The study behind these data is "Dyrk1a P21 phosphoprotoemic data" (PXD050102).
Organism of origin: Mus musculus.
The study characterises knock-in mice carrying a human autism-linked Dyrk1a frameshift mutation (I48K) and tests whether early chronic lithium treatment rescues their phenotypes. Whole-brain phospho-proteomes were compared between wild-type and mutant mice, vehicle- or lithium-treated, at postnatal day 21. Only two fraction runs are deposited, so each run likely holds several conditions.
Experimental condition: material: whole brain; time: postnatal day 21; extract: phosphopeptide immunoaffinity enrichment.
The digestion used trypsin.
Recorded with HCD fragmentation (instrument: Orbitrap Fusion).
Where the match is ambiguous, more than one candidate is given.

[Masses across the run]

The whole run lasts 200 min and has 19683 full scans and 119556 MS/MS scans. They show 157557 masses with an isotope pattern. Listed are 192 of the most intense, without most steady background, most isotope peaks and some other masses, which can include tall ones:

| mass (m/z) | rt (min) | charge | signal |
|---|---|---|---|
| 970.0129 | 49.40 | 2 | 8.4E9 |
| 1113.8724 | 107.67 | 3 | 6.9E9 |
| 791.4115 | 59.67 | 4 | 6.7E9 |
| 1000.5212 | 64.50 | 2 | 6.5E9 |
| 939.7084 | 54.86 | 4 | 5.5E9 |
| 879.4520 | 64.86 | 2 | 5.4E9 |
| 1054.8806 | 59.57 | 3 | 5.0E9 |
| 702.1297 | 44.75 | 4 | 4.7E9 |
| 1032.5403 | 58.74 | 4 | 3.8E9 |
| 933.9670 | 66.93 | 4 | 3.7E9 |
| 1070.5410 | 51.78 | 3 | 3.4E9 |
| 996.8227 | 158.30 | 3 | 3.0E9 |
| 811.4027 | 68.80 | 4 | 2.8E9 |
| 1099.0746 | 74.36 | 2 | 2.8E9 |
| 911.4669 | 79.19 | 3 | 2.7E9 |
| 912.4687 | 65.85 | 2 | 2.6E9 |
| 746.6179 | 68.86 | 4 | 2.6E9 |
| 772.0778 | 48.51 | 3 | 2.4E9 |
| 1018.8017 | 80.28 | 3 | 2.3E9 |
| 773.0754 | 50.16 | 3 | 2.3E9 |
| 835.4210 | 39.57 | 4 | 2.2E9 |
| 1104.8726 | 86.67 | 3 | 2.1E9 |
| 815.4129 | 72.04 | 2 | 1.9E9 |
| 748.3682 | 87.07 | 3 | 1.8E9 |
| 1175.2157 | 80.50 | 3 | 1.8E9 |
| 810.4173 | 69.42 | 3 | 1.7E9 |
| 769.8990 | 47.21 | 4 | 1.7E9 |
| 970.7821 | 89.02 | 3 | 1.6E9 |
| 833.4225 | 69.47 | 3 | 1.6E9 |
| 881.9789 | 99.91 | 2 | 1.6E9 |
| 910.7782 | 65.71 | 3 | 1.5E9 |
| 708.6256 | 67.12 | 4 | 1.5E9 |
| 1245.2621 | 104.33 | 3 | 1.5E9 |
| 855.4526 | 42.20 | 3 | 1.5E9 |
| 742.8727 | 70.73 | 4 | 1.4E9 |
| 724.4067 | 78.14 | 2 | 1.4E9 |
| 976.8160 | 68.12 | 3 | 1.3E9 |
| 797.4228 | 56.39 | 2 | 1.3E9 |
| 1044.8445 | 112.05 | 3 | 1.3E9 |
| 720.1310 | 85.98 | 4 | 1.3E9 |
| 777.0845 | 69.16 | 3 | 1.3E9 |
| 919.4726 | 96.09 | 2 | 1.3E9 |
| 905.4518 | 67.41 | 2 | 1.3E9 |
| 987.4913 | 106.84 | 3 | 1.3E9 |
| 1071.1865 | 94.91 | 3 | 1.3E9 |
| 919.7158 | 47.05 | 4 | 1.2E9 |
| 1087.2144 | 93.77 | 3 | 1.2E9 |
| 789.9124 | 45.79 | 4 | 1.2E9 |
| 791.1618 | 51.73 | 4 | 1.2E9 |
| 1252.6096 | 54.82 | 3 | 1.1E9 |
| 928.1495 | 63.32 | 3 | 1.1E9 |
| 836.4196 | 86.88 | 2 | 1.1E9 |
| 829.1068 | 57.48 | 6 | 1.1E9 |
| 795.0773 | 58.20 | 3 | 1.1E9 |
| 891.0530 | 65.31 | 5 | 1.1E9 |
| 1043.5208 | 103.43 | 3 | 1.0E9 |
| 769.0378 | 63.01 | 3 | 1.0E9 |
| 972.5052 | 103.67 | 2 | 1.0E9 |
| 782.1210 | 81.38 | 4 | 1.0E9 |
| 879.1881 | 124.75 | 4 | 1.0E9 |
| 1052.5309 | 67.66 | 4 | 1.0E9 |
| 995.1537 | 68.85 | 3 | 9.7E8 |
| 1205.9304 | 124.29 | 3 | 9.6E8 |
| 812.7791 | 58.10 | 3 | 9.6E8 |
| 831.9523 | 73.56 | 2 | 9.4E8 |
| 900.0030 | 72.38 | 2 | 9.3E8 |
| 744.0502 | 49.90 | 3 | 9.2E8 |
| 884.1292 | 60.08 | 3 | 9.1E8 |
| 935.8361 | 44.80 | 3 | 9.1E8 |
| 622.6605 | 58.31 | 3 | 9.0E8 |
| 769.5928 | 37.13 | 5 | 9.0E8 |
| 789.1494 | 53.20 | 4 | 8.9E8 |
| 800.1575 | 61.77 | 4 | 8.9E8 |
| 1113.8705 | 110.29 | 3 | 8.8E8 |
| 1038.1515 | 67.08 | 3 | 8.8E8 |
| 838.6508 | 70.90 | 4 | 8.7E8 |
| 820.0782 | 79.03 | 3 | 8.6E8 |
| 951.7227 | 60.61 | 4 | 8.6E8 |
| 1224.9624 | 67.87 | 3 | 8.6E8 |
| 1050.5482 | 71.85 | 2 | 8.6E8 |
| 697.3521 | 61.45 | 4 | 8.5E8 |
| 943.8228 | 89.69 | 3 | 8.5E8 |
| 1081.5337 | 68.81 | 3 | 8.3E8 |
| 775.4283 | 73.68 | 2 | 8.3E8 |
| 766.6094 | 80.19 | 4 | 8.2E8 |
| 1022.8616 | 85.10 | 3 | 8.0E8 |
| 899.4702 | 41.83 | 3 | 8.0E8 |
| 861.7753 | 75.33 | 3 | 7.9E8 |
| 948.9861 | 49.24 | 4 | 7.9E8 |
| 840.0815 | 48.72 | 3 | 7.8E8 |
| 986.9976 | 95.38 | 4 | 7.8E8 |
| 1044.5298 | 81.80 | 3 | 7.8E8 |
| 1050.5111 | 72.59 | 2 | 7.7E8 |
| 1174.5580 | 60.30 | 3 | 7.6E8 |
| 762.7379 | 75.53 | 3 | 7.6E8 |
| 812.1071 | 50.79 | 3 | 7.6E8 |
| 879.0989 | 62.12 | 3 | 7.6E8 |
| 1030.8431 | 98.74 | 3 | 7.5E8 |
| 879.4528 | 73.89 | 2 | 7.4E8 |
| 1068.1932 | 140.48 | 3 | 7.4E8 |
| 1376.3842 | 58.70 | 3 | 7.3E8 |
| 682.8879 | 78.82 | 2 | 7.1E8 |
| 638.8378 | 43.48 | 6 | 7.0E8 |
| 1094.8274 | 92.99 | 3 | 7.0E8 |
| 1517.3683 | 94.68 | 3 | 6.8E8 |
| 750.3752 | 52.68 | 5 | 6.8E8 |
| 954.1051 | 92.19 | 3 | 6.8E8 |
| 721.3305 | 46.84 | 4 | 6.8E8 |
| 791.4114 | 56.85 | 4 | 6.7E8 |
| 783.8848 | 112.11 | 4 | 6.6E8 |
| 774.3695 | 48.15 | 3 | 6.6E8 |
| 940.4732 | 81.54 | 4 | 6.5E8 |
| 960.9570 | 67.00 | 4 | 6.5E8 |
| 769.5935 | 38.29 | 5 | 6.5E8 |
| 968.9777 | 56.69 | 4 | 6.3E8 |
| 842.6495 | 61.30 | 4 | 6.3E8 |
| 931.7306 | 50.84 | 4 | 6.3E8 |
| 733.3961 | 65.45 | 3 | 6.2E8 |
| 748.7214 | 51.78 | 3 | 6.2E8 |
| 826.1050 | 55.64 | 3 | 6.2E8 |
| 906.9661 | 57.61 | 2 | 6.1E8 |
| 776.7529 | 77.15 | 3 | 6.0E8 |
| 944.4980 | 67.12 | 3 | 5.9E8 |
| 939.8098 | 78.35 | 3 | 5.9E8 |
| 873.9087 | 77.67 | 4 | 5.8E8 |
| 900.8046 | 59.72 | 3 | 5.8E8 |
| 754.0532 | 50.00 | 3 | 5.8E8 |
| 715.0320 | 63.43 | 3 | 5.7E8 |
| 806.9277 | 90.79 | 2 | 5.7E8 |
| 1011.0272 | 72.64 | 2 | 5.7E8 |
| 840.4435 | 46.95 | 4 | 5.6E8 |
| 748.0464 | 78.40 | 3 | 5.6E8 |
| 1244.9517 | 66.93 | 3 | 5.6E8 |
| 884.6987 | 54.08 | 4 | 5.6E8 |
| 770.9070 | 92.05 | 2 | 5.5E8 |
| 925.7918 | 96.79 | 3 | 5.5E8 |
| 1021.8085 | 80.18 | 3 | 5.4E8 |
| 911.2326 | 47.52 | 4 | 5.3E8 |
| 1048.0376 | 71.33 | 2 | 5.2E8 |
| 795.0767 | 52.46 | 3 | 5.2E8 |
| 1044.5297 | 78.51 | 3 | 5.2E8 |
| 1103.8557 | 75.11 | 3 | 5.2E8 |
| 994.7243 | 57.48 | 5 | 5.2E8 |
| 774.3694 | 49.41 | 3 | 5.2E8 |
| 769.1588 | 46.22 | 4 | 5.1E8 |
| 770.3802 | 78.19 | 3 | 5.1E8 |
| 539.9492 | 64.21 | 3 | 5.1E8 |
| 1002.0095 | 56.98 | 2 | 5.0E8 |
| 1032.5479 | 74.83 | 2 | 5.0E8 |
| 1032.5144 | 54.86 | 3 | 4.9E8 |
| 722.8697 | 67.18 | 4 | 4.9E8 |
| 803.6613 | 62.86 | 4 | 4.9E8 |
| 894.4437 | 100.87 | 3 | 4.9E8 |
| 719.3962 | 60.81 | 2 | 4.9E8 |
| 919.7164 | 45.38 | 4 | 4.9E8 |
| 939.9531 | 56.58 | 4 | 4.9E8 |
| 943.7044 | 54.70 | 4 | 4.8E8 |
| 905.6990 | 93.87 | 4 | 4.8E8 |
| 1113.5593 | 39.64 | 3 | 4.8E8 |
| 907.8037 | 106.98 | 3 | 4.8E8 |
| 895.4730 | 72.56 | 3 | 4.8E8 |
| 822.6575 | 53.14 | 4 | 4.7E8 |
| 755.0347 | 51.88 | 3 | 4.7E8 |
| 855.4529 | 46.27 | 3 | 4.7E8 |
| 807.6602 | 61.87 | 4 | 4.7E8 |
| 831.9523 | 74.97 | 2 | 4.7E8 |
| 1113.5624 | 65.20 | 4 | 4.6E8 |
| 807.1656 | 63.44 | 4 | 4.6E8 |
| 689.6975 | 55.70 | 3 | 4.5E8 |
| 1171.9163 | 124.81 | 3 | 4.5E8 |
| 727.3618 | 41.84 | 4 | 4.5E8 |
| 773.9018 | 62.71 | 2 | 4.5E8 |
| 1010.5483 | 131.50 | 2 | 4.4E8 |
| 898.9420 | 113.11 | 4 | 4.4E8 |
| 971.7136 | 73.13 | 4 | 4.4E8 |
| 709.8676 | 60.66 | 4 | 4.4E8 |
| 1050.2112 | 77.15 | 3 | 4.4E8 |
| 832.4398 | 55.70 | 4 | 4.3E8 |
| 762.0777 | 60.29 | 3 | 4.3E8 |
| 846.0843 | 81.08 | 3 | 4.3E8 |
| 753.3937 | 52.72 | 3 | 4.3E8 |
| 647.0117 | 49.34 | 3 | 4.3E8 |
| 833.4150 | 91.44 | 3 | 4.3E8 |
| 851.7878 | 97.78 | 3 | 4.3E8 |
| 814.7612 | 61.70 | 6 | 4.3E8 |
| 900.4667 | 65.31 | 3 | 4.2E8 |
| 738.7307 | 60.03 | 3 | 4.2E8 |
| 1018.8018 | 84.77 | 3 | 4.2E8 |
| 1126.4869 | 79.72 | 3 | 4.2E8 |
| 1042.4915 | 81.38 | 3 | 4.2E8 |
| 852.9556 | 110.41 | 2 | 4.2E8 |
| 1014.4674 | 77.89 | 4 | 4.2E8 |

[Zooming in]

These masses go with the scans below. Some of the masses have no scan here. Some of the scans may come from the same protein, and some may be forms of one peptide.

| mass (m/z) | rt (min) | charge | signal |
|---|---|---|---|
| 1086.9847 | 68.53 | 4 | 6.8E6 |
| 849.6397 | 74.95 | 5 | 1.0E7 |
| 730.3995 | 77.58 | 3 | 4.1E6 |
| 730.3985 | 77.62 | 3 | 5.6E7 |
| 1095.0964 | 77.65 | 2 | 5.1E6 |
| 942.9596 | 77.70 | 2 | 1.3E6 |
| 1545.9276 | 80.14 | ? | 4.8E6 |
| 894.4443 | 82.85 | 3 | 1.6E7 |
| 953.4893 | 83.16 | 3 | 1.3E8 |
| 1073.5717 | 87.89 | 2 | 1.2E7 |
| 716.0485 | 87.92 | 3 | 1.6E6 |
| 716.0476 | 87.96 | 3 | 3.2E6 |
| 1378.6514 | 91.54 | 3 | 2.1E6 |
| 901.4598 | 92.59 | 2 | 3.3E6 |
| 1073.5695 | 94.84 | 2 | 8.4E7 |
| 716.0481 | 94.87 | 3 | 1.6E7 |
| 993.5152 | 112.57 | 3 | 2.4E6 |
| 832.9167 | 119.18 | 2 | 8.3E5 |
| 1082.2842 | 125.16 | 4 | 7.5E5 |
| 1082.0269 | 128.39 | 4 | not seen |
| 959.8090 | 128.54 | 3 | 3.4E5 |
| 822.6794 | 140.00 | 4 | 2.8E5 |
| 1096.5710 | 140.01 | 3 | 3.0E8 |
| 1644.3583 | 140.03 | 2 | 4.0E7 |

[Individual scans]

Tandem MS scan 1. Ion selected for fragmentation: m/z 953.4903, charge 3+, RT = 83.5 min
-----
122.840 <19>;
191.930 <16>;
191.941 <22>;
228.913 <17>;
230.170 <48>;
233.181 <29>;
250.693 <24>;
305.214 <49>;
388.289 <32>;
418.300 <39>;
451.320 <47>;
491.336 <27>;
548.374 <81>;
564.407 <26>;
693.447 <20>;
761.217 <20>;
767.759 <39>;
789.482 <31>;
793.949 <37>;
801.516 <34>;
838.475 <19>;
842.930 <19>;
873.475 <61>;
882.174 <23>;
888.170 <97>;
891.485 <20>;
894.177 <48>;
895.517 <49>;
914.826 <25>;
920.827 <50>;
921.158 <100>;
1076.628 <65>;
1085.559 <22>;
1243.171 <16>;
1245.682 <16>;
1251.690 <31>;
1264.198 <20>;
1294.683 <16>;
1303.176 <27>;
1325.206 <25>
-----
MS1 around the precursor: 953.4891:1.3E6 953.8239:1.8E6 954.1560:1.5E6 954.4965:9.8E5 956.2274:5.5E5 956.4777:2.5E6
Ranking:
1. [TMTpro]-LGTGGGGS[Phospho]PDK[TMTpro]S[Phospho]PSAQELK[TMTpro]	likely
2. [TMTpro]-LGT[Phospho]GGGGSPDK[TMTpro]S[Phospho]PSAQELK[TMTpro]	unlikely
Source protein: E3 ubiquitin-protein ligase CHIP (Stub1, Q9WUD1)
Interpreted peaks for the first candidate:
| m/z | ion |
|---|---|
| 305.21 | cleaved tag |
| 418.30 | b1 |
| 451.32 | y1 |
| 548.37 | a3 |
| 564.41 | y2 |
| 693.45 | y3 |
| 789.48 | y9-H3PO4++ |
| 838.48 | y9++ |
| 842.93 | b12-H3PO4++ |
| 873.48 | b8-H3PO4 |
| 895.52 | y11-H3PO4++ |
| 920.83 | precursor-H3PO4+++ |
| 921.16 | precursor-H3PO4+++ M+1 |
| 1076.63 | y7 |
| 1085.56 | b10-H3PO4 |

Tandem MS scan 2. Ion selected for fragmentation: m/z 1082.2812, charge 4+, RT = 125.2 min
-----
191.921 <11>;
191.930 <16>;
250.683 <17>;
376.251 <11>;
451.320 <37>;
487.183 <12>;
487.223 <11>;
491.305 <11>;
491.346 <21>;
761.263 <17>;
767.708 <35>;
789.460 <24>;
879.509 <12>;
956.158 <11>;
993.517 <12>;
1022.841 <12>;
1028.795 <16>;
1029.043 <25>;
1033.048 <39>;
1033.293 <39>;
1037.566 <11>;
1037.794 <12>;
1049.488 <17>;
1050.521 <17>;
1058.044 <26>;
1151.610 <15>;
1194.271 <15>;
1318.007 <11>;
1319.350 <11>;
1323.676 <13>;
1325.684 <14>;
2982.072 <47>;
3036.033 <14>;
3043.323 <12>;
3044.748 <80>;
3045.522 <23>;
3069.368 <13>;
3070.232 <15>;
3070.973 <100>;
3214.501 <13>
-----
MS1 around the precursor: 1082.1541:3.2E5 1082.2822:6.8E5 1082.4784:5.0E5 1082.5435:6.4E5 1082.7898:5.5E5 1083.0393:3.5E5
Ranking:
1. [TMTpro]-ALLGFS[Phospho]S[Phospho]DVTDREDDK[TMTpro]NQDSVINGTEAEVK[TMTpro] at M+1	unlikely
2. [TMTpro]-ALLGFS[Phospho]SDVTDREDDK[TMTpro]NQDS[Phospho]VINGTEAEVK[TMTpro] at M+1	unlikely
3. [TMTpro]-ALLGFSS[Phospho]DVTDREDDK[TMTpro]NQDS[Phospho]VINGTEAEVK[TMTpro] at M+1	unlikely
4. [TMTpro]-ALLGFS[Phospho]SDVT[Phospho]DREDDK[TMTpro]NQDSVINGTEAEVK[TMTpro] at M+1	unlikely
Source protein: Striatin (Strn, O55106), if the peptide is right
Interpreted peaks for the first candidate:
| m/z | ion |
|---|---|
| 376.25 | b1 |
| 451.32 | y1 |
| 879.51 | y5 |
| 1151.61 | y8 |

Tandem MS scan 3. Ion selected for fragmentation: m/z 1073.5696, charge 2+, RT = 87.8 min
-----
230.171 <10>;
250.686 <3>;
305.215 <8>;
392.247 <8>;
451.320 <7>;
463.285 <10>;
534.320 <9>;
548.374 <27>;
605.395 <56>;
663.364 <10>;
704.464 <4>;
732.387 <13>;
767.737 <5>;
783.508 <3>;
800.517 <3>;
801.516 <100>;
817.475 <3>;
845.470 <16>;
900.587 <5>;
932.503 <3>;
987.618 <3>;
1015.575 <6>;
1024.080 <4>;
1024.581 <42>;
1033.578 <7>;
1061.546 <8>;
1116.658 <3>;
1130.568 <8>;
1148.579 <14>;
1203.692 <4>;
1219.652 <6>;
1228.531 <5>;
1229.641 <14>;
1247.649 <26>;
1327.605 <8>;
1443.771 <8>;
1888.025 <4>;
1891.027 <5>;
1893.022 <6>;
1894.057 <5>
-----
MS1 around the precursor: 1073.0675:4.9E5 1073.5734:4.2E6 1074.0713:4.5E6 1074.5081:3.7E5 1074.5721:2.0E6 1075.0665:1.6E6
Ranking:
1. [TMTpro]-SAAES[Phospho]ISESVPVGPK[TMTpro]	confident
Source protein: Ubiquitin carboxyl-terminal hydrolase 5 (Usp5, P56399)
Interpreted peaks:
| m/z | ion |
|---|---|
| 305.22 | cleaved tag |
| 392.25 | b1 |
| 451.32 | y1 |
| 463.29 | b2 |
| 534.32 | b3 |
| 548.37 | y2 |
| 605.40 | y3 |
| 663.36 | b4 |
| 704.46 | y4 |
| 732.39 | b5-H3PO4 |
| 801.52 | y5 |
| 845.47 | b6-H3PO4 |
| 900.59 | y6 |
| 932.50 | b7-H3PO4 |
| 987.62 | y7 |
| 1024.58 | precursor-H3PO4++ |
| 1061.55 | b8-H3PO4 |
| 1116.66 | y8 |
| 1148.58 | b9-H3PO4 |
| 1203.69 | y9 |
| 1247.65 | b10-H3PO4 |
| 1327.61 | b10-H2O |
| 1443.77 | b12-H3PO4 |

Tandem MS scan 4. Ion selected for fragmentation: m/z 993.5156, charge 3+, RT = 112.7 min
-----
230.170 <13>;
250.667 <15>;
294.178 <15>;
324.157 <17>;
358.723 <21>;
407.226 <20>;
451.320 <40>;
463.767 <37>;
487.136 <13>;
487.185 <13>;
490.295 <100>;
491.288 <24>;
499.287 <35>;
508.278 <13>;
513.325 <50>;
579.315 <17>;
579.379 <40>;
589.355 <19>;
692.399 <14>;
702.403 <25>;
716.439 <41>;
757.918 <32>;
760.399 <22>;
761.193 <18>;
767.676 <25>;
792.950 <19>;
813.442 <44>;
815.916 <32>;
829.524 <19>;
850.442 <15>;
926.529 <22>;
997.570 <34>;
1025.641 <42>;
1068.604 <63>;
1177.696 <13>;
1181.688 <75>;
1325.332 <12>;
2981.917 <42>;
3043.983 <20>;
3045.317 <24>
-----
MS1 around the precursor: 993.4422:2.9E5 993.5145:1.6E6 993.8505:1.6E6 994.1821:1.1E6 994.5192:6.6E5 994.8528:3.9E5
Ranking:
1. [TMTpro]-GQPPELAALPT[Phospho]PEST[Phospho]PVLHQK[TMTpro]	possible
2. [TMTpro]-GQPPELAALPT[Phospho]PES[Phospho]TPVLHQK[TMTpro]	unlikely
Source protein: Semaphorin-6D (Sema6d, Q76KF0)
Interpreted peaks for the first candidate:
| m/z | ion |
|---|---|
| 324.16 | PPE internal |
| 358.72 | y3++ |
| 451.32 | y1 |
| 490.30 | b2 |
| 508.28 | PPELA internal |
| 513.33 | y6++ |
| 579.32 | PPELAA internal |
| 579.38 | y2 |
| 716.44 | y3 |
| 760.40 | y10++ |
| 813.44 | b5 |
| 829.52 | y4 |
| 850.44 | y12-H3PO4++ |
| 926.53 | b6 |
| 997.57 | b7 |
| 1025.64 | y6 |
| 1068.60 | b8 |
| 1181.69 | b9 |

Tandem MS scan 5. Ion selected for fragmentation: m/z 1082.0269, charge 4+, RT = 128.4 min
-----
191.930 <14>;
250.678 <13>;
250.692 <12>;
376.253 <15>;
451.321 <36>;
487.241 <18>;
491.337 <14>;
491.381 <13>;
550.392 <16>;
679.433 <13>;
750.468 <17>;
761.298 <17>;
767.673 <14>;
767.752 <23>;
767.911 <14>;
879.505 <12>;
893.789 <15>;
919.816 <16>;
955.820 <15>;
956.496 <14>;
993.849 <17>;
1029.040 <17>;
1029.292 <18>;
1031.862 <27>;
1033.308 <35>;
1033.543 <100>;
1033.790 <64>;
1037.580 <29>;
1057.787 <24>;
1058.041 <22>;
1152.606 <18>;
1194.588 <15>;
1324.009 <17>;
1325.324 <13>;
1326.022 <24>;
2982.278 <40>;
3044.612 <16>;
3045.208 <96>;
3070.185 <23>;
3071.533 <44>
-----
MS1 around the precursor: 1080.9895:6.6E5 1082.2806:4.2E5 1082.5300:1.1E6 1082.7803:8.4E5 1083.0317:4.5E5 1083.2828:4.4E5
Ranking:
1. [TMTpro]-ALLGFS[Phospho]S[Phospho]DVTDREDDK[TMTpro]NQDSVINGTEAEVK[TMTpro]	unlikely
2. [TMTpro]-ALLGFS[Phospho]SDVTDREDDK[TMTpro]NQDS[Phospho]VINGTEAEVK[TMTpro]	unlikely
3. [TMTpro]-ALLGFSS[Phospho]DVTDREDDK[TMTpro]NQDS[Phospho]VINGTEAEVK[TMTpro]	unlikely
4. [TMTpro]-ALLGFS[Phospho]SDVT[Phospho]DREDDK[TMTpro]NQDSVINGTEAEVK[TMTpro]	unlikely
Source protein: Striatin (Strn, O55106), if the peptide is right
Interpreted peaks for the first candidate:
| m/z | ion |
|---|---|
| 376.25 | b1 |
| 451.32 | y1 |
| 550.39 | y2 |
| 679.43 | y3 |
| 750.47 | y4 |
| 879.51 | y5 |
| 1037.58 | y7 |

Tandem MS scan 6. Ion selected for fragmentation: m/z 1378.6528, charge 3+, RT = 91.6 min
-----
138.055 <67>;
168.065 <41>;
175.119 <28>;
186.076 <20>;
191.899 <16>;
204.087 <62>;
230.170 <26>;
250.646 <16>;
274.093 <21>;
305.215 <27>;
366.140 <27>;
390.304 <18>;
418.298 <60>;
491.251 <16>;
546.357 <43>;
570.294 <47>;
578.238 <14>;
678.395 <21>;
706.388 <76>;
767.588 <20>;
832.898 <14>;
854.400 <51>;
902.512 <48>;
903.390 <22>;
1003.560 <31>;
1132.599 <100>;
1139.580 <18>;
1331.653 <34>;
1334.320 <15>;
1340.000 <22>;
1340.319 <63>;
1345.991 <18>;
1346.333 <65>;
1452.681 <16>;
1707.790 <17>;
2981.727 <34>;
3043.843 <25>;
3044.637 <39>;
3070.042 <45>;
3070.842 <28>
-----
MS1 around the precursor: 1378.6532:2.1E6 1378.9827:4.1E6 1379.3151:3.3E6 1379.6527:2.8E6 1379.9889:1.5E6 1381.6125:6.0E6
Ranking:
1. [TMTpro]-LQC[Carbamidomethyl]PVTEPGQGILENTGTEPGET[Phospho]SDK[TMTpro]EC[Carbamidomethyl]NER	possible
2. [TMTpro]-LQC[Carbamidomethyl]PVTEPGQGILENTGTEPGETS[Phospho]DK[TMTpro]EC[Carbamidomethyl]NER	possible
Source protein: Splicing regulator SDE2 (Sde2, Q8K1J5)
Interpreted peaks for the first candidate:
| m/z | ion |
|---|---|
| 175.12 | y1 |
| 305.22 | cleaved tag |
| 390.30 | a1 |
| 418.30 | b1 |
| 546.36 | b2 |
| 570.29 | y6++ |
| 578.24 | y4 |
| 678.40 | a3 |
| 706.39 | b3 |
| 854.40 | y12-H3PO4++ |
| 902.51 | b5 |
| 903.39 | y12++ |
| 1003.56 | b6 |
| 1132.60 | b7 |
| 1139.58 | y6 |
| 1345.99 | precursor-H3PO4+++ |
| 1346.33 | precursor-H3PO4+++ M+1 |
| 1452.68 | y24-H3PO4++ |
| 1707.79 | y12-H3PO4 |

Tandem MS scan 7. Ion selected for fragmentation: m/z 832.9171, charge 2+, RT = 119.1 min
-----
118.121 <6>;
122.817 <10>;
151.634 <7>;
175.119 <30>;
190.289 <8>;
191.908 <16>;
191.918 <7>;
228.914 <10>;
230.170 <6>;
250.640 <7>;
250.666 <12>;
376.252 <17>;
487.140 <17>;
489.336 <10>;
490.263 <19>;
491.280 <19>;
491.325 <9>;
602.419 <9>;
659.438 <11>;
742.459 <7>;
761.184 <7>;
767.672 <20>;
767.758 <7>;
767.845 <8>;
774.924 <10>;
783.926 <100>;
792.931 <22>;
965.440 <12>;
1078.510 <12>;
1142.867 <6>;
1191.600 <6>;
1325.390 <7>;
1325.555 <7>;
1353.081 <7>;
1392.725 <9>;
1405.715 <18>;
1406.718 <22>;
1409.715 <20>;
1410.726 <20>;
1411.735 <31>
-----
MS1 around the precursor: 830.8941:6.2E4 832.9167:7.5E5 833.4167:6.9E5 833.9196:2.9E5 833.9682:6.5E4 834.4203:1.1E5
Ranking:
1. [TMTpro]-ALLGFS[Phospho]SDVTDR	possible
2. [TMTpro]-ALLGFSS[Phospho]DVTDR	possible
Source protein: Striatin (Strn, O55106)
Interpreted peaks for the first candidate:
| m/z | ion |
|---|---|
| 175.12 | y1 |
| 376.25 | b1 |
| 489.34 | b2 |
| 490.26 | y4 |
| 602.42 | b3 |
| 659.44 | b4 |
| 783.93 | precursor-H3PO4++ |
| 965.44 | y9-H3PO4 |
| 1078.51 | y10-H3PO4 |
| 1191.60 | y11-H3PO4 |
| 1392.73 | b11-H3PO4 |

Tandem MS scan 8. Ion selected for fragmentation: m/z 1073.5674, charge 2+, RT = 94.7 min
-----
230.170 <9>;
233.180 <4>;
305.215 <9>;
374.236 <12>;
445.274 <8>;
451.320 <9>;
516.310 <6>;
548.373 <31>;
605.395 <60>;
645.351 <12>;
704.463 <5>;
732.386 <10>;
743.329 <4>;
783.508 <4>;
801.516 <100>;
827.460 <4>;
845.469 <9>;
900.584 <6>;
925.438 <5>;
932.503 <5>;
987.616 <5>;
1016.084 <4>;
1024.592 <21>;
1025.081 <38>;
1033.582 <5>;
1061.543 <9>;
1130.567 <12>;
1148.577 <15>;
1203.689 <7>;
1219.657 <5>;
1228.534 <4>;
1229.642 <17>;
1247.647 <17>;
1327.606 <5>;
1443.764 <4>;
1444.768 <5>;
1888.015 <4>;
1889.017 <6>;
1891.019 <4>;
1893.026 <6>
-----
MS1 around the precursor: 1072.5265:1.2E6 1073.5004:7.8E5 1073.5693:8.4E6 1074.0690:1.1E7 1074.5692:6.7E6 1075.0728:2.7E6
The same precursor as scan 3, but 7 min later. A modification may sit on another residue here, which would move the fragments between the two sites. Recurring here: scan 3's y1, y2, y3, y4, y5, y6, y7 and y9.
Ranking:
1. [TMTpro]-S[Phospho]AAESISESVPVGPK[TMTpro]	confident
Source protein: Ubiquitin carboxyl-terminal hydrolase 5 (Usp5, P56399)
Interpreted peaks:
| m/z | ion |
|---|---|
| 305.22 | cleaved tag |
| 445.27 | b2-H3PO4 |
| 451.32 | y1 |
| 516.31 | b3-H3PO4 |
| 548.37 | y2 |
| 605.40 | y3 |
| 645.35 | b4-H3PO4 |
| 704.46 | y4 |
| 732.39 | b5-H3PO4 |
| 743.33 | b4 |
| 801.52 | y5 |
| 845.47 | b6-H3PO4 |
| 900.58 | y6 |
| 925.44 | b6-H2O |
| 932.50 | b7-H3PO4 |
| 987.62 | y7 |
| 1061.54 | b8-H3PO4 |
| 1148.58 | b9-H3PO4 |
| 1203.69 | y9 |
| 1228.53 | b9-H2O |
| 1247.65 | b10-H3PO4 |
| 1327.61 | b10-H2O |
| 1443.76 | b12-H3PO4 |
| 1444.77 | b12-H3PO4 M+1 |

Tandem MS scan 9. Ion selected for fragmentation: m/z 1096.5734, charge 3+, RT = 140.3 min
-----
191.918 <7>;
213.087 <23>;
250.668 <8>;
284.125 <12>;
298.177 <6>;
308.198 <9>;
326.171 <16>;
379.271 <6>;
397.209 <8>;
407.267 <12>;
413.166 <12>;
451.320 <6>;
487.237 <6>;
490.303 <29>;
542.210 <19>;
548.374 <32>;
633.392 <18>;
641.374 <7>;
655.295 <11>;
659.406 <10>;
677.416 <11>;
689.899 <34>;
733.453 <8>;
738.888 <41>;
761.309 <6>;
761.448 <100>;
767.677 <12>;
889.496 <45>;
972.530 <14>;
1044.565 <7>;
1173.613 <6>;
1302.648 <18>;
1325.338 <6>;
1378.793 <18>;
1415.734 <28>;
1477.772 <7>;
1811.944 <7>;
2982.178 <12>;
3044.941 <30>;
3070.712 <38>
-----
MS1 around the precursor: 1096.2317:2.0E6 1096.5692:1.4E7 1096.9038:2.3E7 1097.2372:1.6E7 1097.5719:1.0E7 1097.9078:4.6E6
Ranking:
1. [TMTpro]-GTGLQPGEEELPDIAPPLVT[Phospho]PDEPK[TMTpro]	confident
Source protein: Ubiquitin carboxyl-terminal hydrolase 5 (Usp5, P56399)
Interpreted peaks:
| m/z | ion |
|---|---|
| 213.09 | PD internal |
| 284.13 | PGE internal |
| 308.20 | PPL internal |
| 326.17 | LPD internal |
| 397.21 | PDIA internal |
| 407.27 | PPLV internal |
| 413.17 | PGEE internal |
| 451.32 | y1 |
| 542.21 | PGEEE internal |
| 548.37 | y2 |
| 633.39 | b4 |
| 641.37 | y9-H3PO4++ |
| 655.30 | PGEEEL internal |
| 659.41 | y3-H2O |
| 677.42 | y3 |
| 689.90 | y10-H3PO4++ |
| 733.45 | a5 |
| 738.89 | y10++ |
| 761.45 | b5 |
| 889.50 | y5 |
| 972.53 | y6-H3PO4 |
| 1044.57 | b8 |
| 1173.61 | b9 |
| 1302.65 | b10 |
| 1378.79 | y10-H3PO4 |
| 1415.73 | b11 |
| 1811.94 | b15 |

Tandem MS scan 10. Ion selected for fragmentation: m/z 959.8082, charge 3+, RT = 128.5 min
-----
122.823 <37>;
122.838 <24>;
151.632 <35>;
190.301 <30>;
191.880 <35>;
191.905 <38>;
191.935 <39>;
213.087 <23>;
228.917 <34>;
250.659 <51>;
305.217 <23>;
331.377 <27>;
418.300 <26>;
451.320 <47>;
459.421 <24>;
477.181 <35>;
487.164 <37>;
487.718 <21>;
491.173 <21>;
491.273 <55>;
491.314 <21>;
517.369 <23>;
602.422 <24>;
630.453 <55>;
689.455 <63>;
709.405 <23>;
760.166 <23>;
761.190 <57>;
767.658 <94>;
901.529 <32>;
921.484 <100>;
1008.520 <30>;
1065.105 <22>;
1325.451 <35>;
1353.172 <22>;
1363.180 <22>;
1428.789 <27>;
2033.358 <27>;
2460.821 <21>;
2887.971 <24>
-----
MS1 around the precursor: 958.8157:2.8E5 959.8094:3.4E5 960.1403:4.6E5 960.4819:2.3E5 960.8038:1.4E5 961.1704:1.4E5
Ranking:
1. [TMTpro]-LLASPDAS[Phospho]TLENSWSPDEEK[TMTpro]	likely
2. [TMTpro]-LLASPDAST[Phospho]LENSWSPDEEK[TMTpro]	unlikely
3. [TMTpro]-LLASPDASTLENS[Phospho]WSPDEEK[TMTpro]	unlikely
Source protein: V-type proton ATPase subunit a (Tcirg1, Q91W06)
Interpreted peaks for the first candidate:
| m/z | ion |
|---|---|
| 305.22 | cleaved tag |
| 418.30 | b1 |
| 451.32 | y1 |
| 602.42 | b3 |
| 689.46 | b4 |
| 709.41 | y3 |
| 901.53 | b6 |
| 921.48 | y5 |
| 1008.52 | y6 |

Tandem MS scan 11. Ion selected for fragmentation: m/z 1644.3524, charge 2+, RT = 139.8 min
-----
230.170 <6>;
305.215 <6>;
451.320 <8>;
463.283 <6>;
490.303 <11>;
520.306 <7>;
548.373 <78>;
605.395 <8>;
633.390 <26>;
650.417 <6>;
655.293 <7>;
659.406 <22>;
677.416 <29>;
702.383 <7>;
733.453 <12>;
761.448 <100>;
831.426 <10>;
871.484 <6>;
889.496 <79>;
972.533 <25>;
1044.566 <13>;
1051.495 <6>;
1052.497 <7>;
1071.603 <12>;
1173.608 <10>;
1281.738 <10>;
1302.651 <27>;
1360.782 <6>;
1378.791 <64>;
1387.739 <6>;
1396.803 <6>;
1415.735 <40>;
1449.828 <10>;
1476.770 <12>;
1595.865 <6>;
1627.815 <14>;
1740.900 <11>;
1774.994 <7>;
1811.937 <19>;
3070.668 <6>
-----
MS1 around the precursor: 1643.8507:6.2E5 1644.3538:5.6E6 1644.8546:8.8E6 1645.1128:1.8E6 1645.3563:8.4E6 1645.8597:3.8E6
The same neutral mass as scan 9, in a different charge state. Recurring here: that scan's b9, b10, b11, b15, y1, y2, y3 and y5.
Ranking:
1. [TMTpro]-GTGLQPGEEELPDIAPPLVT[Phospho]PDEPK[TMTpro]	confident
Source protein: Ubiquitin carboxyl-terminal hydrolase 5 (Usp5, P56399)
Interpreted peaks:
| m/z | ion |
|---|---|
| 305.22 | cleaved tag |
| 451.32 | y1 |
| 463.28 | b2 |
| 520.31 | b3 |
| 548.37 | y2 |
| 605.40 | a4 |
| 633.39 | b4 |
| 655.29 | PGEEEL internal |
| 659.41 | y3-H2O |
| 677.42 | y3 |
| 733.45 | a5 |
| 761.45 | b5 |
| 871.48 | y5-H2O |
| 889.50 | y5 |
| 972.53 | y6-H3PO4 |
| 1044.57 | b8 |
| 1052.50 | y6-H2O |
| 1071.60 | y7-H3PO4 |
| 1173.61 | b9 |
| 1281.74 | y9-H3PO4 |
| 1302.65 | b10 |
| 1378.79 | y10-H3PO4 |
| 1387.74 | a11 |
| 1415.74 | b11 |
| 1449.83 | y11-H3PO4 |
| 1476.77 | y10 |
| 1627.82 | b13 |
| 1740.90 | b14 |
| 1774.99 | y14-H3PO4 |
| 1811.94 | b15 |

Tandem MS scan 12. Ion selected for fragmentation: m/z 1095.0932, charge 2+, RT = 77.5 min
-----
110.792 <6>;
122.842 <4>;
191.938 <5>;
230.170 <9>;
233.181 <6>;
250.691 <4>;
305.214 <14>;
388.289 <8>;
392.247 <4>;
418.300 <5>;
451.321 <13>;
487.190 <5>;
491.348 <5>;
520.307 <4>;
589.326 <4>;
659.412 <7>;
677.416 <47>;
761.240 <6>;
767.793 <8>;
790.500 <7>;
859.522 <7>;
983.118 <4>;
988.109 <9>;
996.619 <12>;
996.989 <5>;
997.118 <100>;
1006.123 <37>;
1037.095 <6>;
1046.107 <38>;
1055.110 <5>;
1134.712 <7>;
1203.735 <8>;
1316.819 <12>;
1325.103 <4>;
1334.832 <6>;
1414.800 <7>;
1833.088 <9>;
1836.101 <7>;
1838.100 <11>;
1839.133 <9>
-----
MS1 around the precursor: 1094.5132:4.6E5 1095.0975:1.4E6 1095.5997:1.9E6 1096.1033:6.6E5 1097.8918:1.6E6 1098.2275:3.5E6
Ranking:
1. [TMTpro]-SQS[Phospho]LK[TMTpro]S[Phospho]IPEK[TMTpro]	confident
Source protein: Volume-regulated anion channel subunit LRRC8C (Lrrc8c, Q8R502)
Interpreted peaks:
| m/z | ion |
|---|---|
| 305.21 | cleaved tag |
| 392.25 | b1 |
| 451.32 | y1 |
| 520.31 | b2 |
| 589.33 | b3-H3PO4 |
| 659.41 | y3-H2O |
| 677.42 | y3 |
| 790.50 | y4 |
| 859.52 | y5-H3PO4 |
| 1046.11 | precursor-H3PO4++ |
| 1134.71 | b5-H3PO4 |
| 1414.80 | b7-H3PO4 |

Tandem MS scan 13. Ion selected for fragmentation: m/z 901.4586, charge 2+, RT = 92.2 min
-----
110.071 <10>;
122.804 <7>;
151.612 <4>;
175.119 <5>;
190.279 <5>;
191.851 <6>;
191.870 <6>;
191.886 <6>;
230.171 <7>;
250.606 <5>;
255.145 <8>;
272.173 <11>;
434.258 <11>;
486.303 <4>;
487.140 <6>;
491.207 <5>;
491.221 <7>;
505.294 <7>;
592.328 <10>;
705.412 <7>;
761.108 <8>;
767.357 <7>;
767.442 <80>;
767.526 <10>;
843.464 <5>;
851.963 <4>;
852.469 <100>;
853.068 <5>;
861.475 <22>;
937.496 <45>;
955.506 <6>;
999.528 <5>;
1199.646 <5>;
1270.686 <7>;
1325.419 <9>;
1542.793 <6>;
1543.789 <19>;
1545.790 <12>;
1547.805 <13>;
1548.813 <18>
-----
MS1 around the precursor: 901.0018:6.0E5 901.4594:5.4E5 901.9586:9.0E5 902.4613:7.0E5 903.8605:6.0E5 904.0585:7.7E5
Ranking:
1. [TMTpro]-EASLYS[Phospho]PPSTLPR	confident
Source protein: Semaphorin-6D (Sema6d, Q76KF0)
Interpreted peaks:
| m/z | ion |
|---|---|
| 175.12 | y1 |
| 255.15 | y2-NH3 |
| 272.17 | y2 |
| 434.26 | b1 |
| 486.30 | y4 |
| 505.29 | b2 |
| 592.33 | b3 |
| 705.41 | b4 |
| 767.44 | y7 |
| 852.47 | precursor-H3PO4++ |
| 937.50 | b6-H3PO4 |
| 999.53 | y9-H3PO4 |
| 1199.65 | y11-H3PO4 |
| 1270.69 | y12-H3PO4 |

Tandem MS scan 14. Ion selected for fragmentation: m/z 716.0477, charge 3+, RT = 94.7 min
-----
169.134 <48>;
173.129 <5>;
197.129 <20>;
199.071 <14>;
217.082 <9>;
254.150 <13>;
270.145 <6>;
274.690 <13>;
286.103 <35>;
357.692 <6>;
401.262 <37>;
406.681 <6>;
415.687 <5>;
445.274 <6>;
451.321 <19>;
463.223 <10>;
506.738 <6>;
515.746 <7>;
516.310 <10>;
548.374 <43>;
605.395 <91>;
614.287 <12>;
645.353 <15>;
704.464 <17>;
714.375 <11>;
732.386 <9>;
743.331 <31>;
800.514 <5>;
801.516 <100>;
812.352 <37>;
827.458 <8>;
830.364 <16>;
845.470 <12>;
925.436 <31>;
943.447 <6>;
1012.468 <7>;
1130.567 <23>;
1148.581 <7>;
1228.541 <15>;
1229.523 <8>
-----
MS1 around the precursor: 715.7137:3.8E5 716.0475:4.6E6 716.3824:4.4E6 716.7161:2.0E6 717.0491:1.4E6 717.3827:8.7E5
The same neutral mass as scan 8, at another charge and at about the same time. Recurring here: that scan's b4, y1, y2, y3, y4 and y5.
Ranking:
1. [TMTpro]-S[Phospho]AAESISESVPVGPK[TMTpro]	confident
Source protein: Ubiquitin carboxyl-terminal hydrolase 5 (Usp5, P56399)
Interpreted peaks:
| m/z | ion |
|---|---|
| 169.13 | VP-CO internal |
| 197.13 | VP internal |
| 199.07 | ES-H2O internal |
| 217.08 | ES internal |
| 254.15 | PVG internal |
| 274.69 | y2++ |
| 401.26 | y5++ |
| 445.27 | b2-H3PO4 |
| 451.32 | y1 |
| 516.31 | b3-H3PO4 |
| 548.37 | y2 |
| 605.40 | y3 |
| 614.29 | b3 |
| 645.35 | b4-H3PO4 |
| 704.46 | y4 |
| 732.39 | b5-H3PO4 |
| 743.33 | b4 |
| 801.52 | y5 |
| 812.35 | b5-H2O |
| 830.36 | b5 |
| 845.47 | b6-H3PO4 |
| 925.44 | b6-H2O |
| 943.45 | b6 |
| 1012.47 | b7-H2O |
| 1148.58 | b9-H3PO4 |
| 1228.54 | b9-H2O |

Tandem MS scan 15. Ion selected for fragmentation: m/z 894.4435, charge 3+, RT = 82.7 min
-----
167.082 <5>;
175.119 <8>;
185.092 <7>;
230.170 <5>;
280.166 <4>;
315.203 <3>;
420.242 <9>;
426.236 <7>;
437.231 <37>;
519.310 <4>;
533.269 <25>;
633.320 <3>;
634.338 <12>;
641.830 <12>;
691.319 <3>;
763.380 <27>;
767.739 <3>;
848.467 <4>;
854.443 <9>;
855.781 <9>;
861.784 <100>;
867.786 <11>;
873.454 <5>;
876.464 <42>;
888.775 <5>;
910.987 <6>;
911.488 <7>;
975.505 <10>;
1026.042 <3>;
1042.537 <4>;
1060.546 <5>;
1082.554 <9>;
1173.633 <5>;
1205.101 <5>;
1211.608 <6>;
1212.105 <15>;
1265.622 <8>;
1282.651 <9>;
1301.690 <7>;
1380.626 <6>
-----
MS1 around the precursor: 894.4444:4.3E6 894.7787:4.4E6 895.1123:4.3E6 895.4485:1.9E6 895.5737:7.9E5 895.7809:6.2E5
Ranking:
1. [TMTpro]-DVDELPSLQPSVGS[Phospho]PSRPSSSR	probable
2. [TMTpro]-DVDELPSLQPS[Phospho]VGSPSRPSSSR	unlikely
Source protein: Striatin (Strn, O55106)
Interpreted peaks for the first candidate:
| m/z | ion |
|---|---|
| 167.08 | PS-H2O internal |
| 175.12 | y1 |
| 185.09 | PS internal |
| 420.24 | b1 |
| 426.24 | PSLQ internal |
| 437.23 | y8++ |
| 519.31 | b2 |
| 533.27 | y5 |
| 634.34 | b3 |
| 641.83 | y13-H3PO4++ |
| 763.38 | b4 |
| 848.47 | a5 |
| 854.44 | y17-H3PO4++ |
| 861.78 | precursor-H3PO4+++ |
| 873.45 | y8 |
| 876.46 | b5 |
| 888.78 | precursor-NH3+++ |
| 910.99 | y18-H3PO4++ |
| 911.49 | y18-H3PO4++ M+1 |
| 975.51 | y19-H3PO4++ |
| 1026.04 | b17-H3PO4++ |
| 1042.54 | b7-H2O |
| 1060.55 | b7 |
| 1082.55 | y21-H3PO4++ |
| 1173.63 | b8 |
| 1282.65 | y13-H3PO4 |
| 1301.69 | b9 |
| 1380.63 | y13 |

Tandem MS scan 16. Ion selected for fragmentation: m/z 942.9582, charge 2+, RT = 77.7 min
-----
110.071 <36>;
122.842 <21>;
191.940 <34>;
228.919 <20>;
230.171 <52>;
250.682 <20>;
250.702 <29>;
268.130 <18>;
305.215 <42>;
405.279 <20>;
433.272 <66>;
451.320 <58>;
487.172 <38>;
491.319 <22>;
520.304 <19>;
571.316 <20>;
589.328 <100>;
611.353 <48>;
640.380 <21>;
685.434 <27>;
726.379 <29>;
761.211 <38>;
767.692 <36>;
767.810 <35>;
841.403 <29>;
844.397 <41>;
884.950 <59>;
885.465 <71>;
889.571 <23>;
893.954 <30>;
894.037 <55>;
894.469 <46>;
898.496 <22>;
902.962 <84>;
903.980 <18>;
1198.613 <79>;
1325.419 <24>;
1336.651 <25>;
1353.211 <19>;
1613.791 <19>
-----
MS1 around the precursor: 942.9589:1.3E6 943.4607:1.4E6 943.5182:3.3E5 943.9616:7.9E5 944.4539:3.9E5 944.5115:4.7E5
Ranking:
1. [TMTpro]-QSS[Phospho]PFLDDC[Carbamidomethyl]K[TMTpro]	confident
Source protein: RNA-binding protein 20 (Rbm20, Q3UQS8)
Interpreted peaks:
| m/z | ion |
|---|---|
| 305.22 | cleaved tag |
| 405.28 | a1 |
| 433.27 | b1 |
| 451.32 | y1 |
| 520.30 | b2 |
| 589.33 | b3-H3PO4 |
| 611.35 | y2 |
| 726.38 | y3 |
| 841.40 | y4 |
| 1198.61 | y7 |

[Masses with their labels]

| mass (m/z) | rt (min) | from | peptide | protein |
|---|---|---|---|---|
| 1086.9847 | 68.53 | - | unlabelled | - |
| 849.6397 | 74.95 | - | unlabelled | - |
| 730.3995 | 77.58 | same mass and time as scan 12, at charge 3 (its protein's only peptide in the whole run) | [TMTpro]-SQS[Phospho]LK[TMTpro]S[Phospho]IPEK[TMTpro] | Lrrc8c (rests on one peptide) |
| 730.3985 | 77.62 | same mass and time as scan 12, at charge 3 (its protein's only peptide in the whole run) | [TMTpro]-SQS[Phospho]LK[TMTpro]S[Phospho]IPEK[TMTpro] | Lrrc8c (rests on one peptide) |
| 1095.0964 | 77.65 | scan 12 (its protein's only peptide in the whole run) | [TMTpro]-SQS[Phospho]LK[TMTpro]S[Phospho]IPEK[TMTpro] | Lrrc8c (rests on one peptide) |
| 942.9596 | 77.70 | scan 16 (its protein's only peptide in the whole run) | [TMTpro]-QSS[Phospho]PFLDDC[Carbamidomethyl]K[TMTpro] | Rbm20 (rests on one peptide) |
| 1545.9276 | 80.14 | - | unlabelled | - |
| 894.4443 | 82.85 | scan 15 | [TMTpro]-DVDELPSLQPSVGS[Phospho]PSRPSSSR (site uncertain) | Strn |
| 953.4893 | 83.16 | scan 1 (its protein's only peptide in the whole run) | [TMTpro]-LGTGGGGS[Phospho]PDK[TMTpro]S[Phospho]PSAQELK[TMTpro] (site uncertain) | Stub1 (rests on one peptide) |
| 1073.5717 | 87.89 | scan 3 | [TMTpro]-SAAES[Phospho]ISESVPVGPK[TMTpro] | Usp5 |
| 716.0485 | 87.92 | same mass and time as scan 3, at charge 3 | [TMTpro]-SAAES[Phospho]ISESVPVGPK[TMTpro] | Usp5 |
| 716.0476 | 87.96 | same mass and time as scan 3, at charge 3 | [TMTpro]-SAAES[Phospho]ISESVPVGPK[TMTpro] | Usp5 |
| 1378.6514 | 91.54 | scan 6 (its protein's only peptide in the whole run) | [TMTpro]-LQC[Carbamidomethyl]PVTEPGQGILENTGTEPGET[Phospho]SDK[TMTpro]EC[Carbamidomethyl]NER (site uncertain) | Sde2 (rests on one peptide) |
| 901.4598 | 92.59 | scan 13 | [TMTpro]-EASLYS[Phospho]PPSTLPR | Sema6d |
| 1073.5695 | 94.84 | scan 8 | [TMTpro]-S[Phospho]AAESISESVPVGPK[TMTpro] | Usp5 |
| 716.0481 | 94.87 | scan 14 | [TMTpro]-S[Phospho]AAESISESVPVGPK[TMTpro] | Usp5 |
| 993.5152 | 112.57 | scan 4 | [TMTpro]-GQPPELAALPT[Phospho]PEST[Phospho]PVLHQK[TMTpro] (site uncertain) | Sema6d |
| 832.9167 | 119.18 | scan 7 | [TMTpro]-ALLGFS[Phospho]SDVTDR (site uncertain) | Strn |
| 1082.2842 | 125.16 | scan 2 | [TMTpro]-ALLGFS[Phospho]S[Phospho]DVTDREDDK[TMTpro]NQDSVINGTEAEVK[TMTpro] at M+1 (only a guess) | Strn, if the peptide is right |
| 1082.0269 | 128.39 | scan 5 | [TMTpro]-ALLGFS[Phospho]S[Phospho]DVTDREDDK[TMTpro]NQDSVINGTEAEVK[TMTpro] (only a guess) | Strn, if the peptide is right |
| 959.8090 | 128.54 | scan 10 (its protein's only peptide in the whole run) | [TMTpro]-LLASPDAS[Phospho]TLENSWSPDEEK[TMTpro] (site uncertain) | Tcirg1 (rests on one peptide) |
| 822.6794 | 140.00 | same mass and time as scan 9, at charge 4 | [TMTpro]-GTGLQPGEEELPDIAPPLVT[Phospho]PDEPK[TMTpro] | Usp5 |
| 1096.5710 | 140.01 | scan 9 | [TMTpro]-GTGLQPGEEELPDIAPPLVT[Phospho]PDEPK[TMTpro] | Usp5 |
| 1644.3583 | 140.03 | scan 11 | [TMTpro]-GTGLQPGEEELPDIAPPLVT[Phospho]PDEPK[TMTpro] | Usp5 |

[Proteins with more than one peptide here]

- Scans 3, 8, 9, 11 and 14: 2 peptides of Ubiquitin carboxyl-terminal hydrolase 5 (Usp5, P56399). These scans cover residues 604-628 and 779-793 of its 858 residues.
- Scans 4 and 13: 2 peptides of Semaphorin-6D (Sema6d, Q76KF0). These scans cover residues 763-783 and 926-938 of its 1073 residues.
- Scans 7 and 15: 2 peptides of Striatin (Strn, O55106). These scans cover residues 185-196 and 363-384 of its 780 residues. Scans 2 and 5 may belong here too.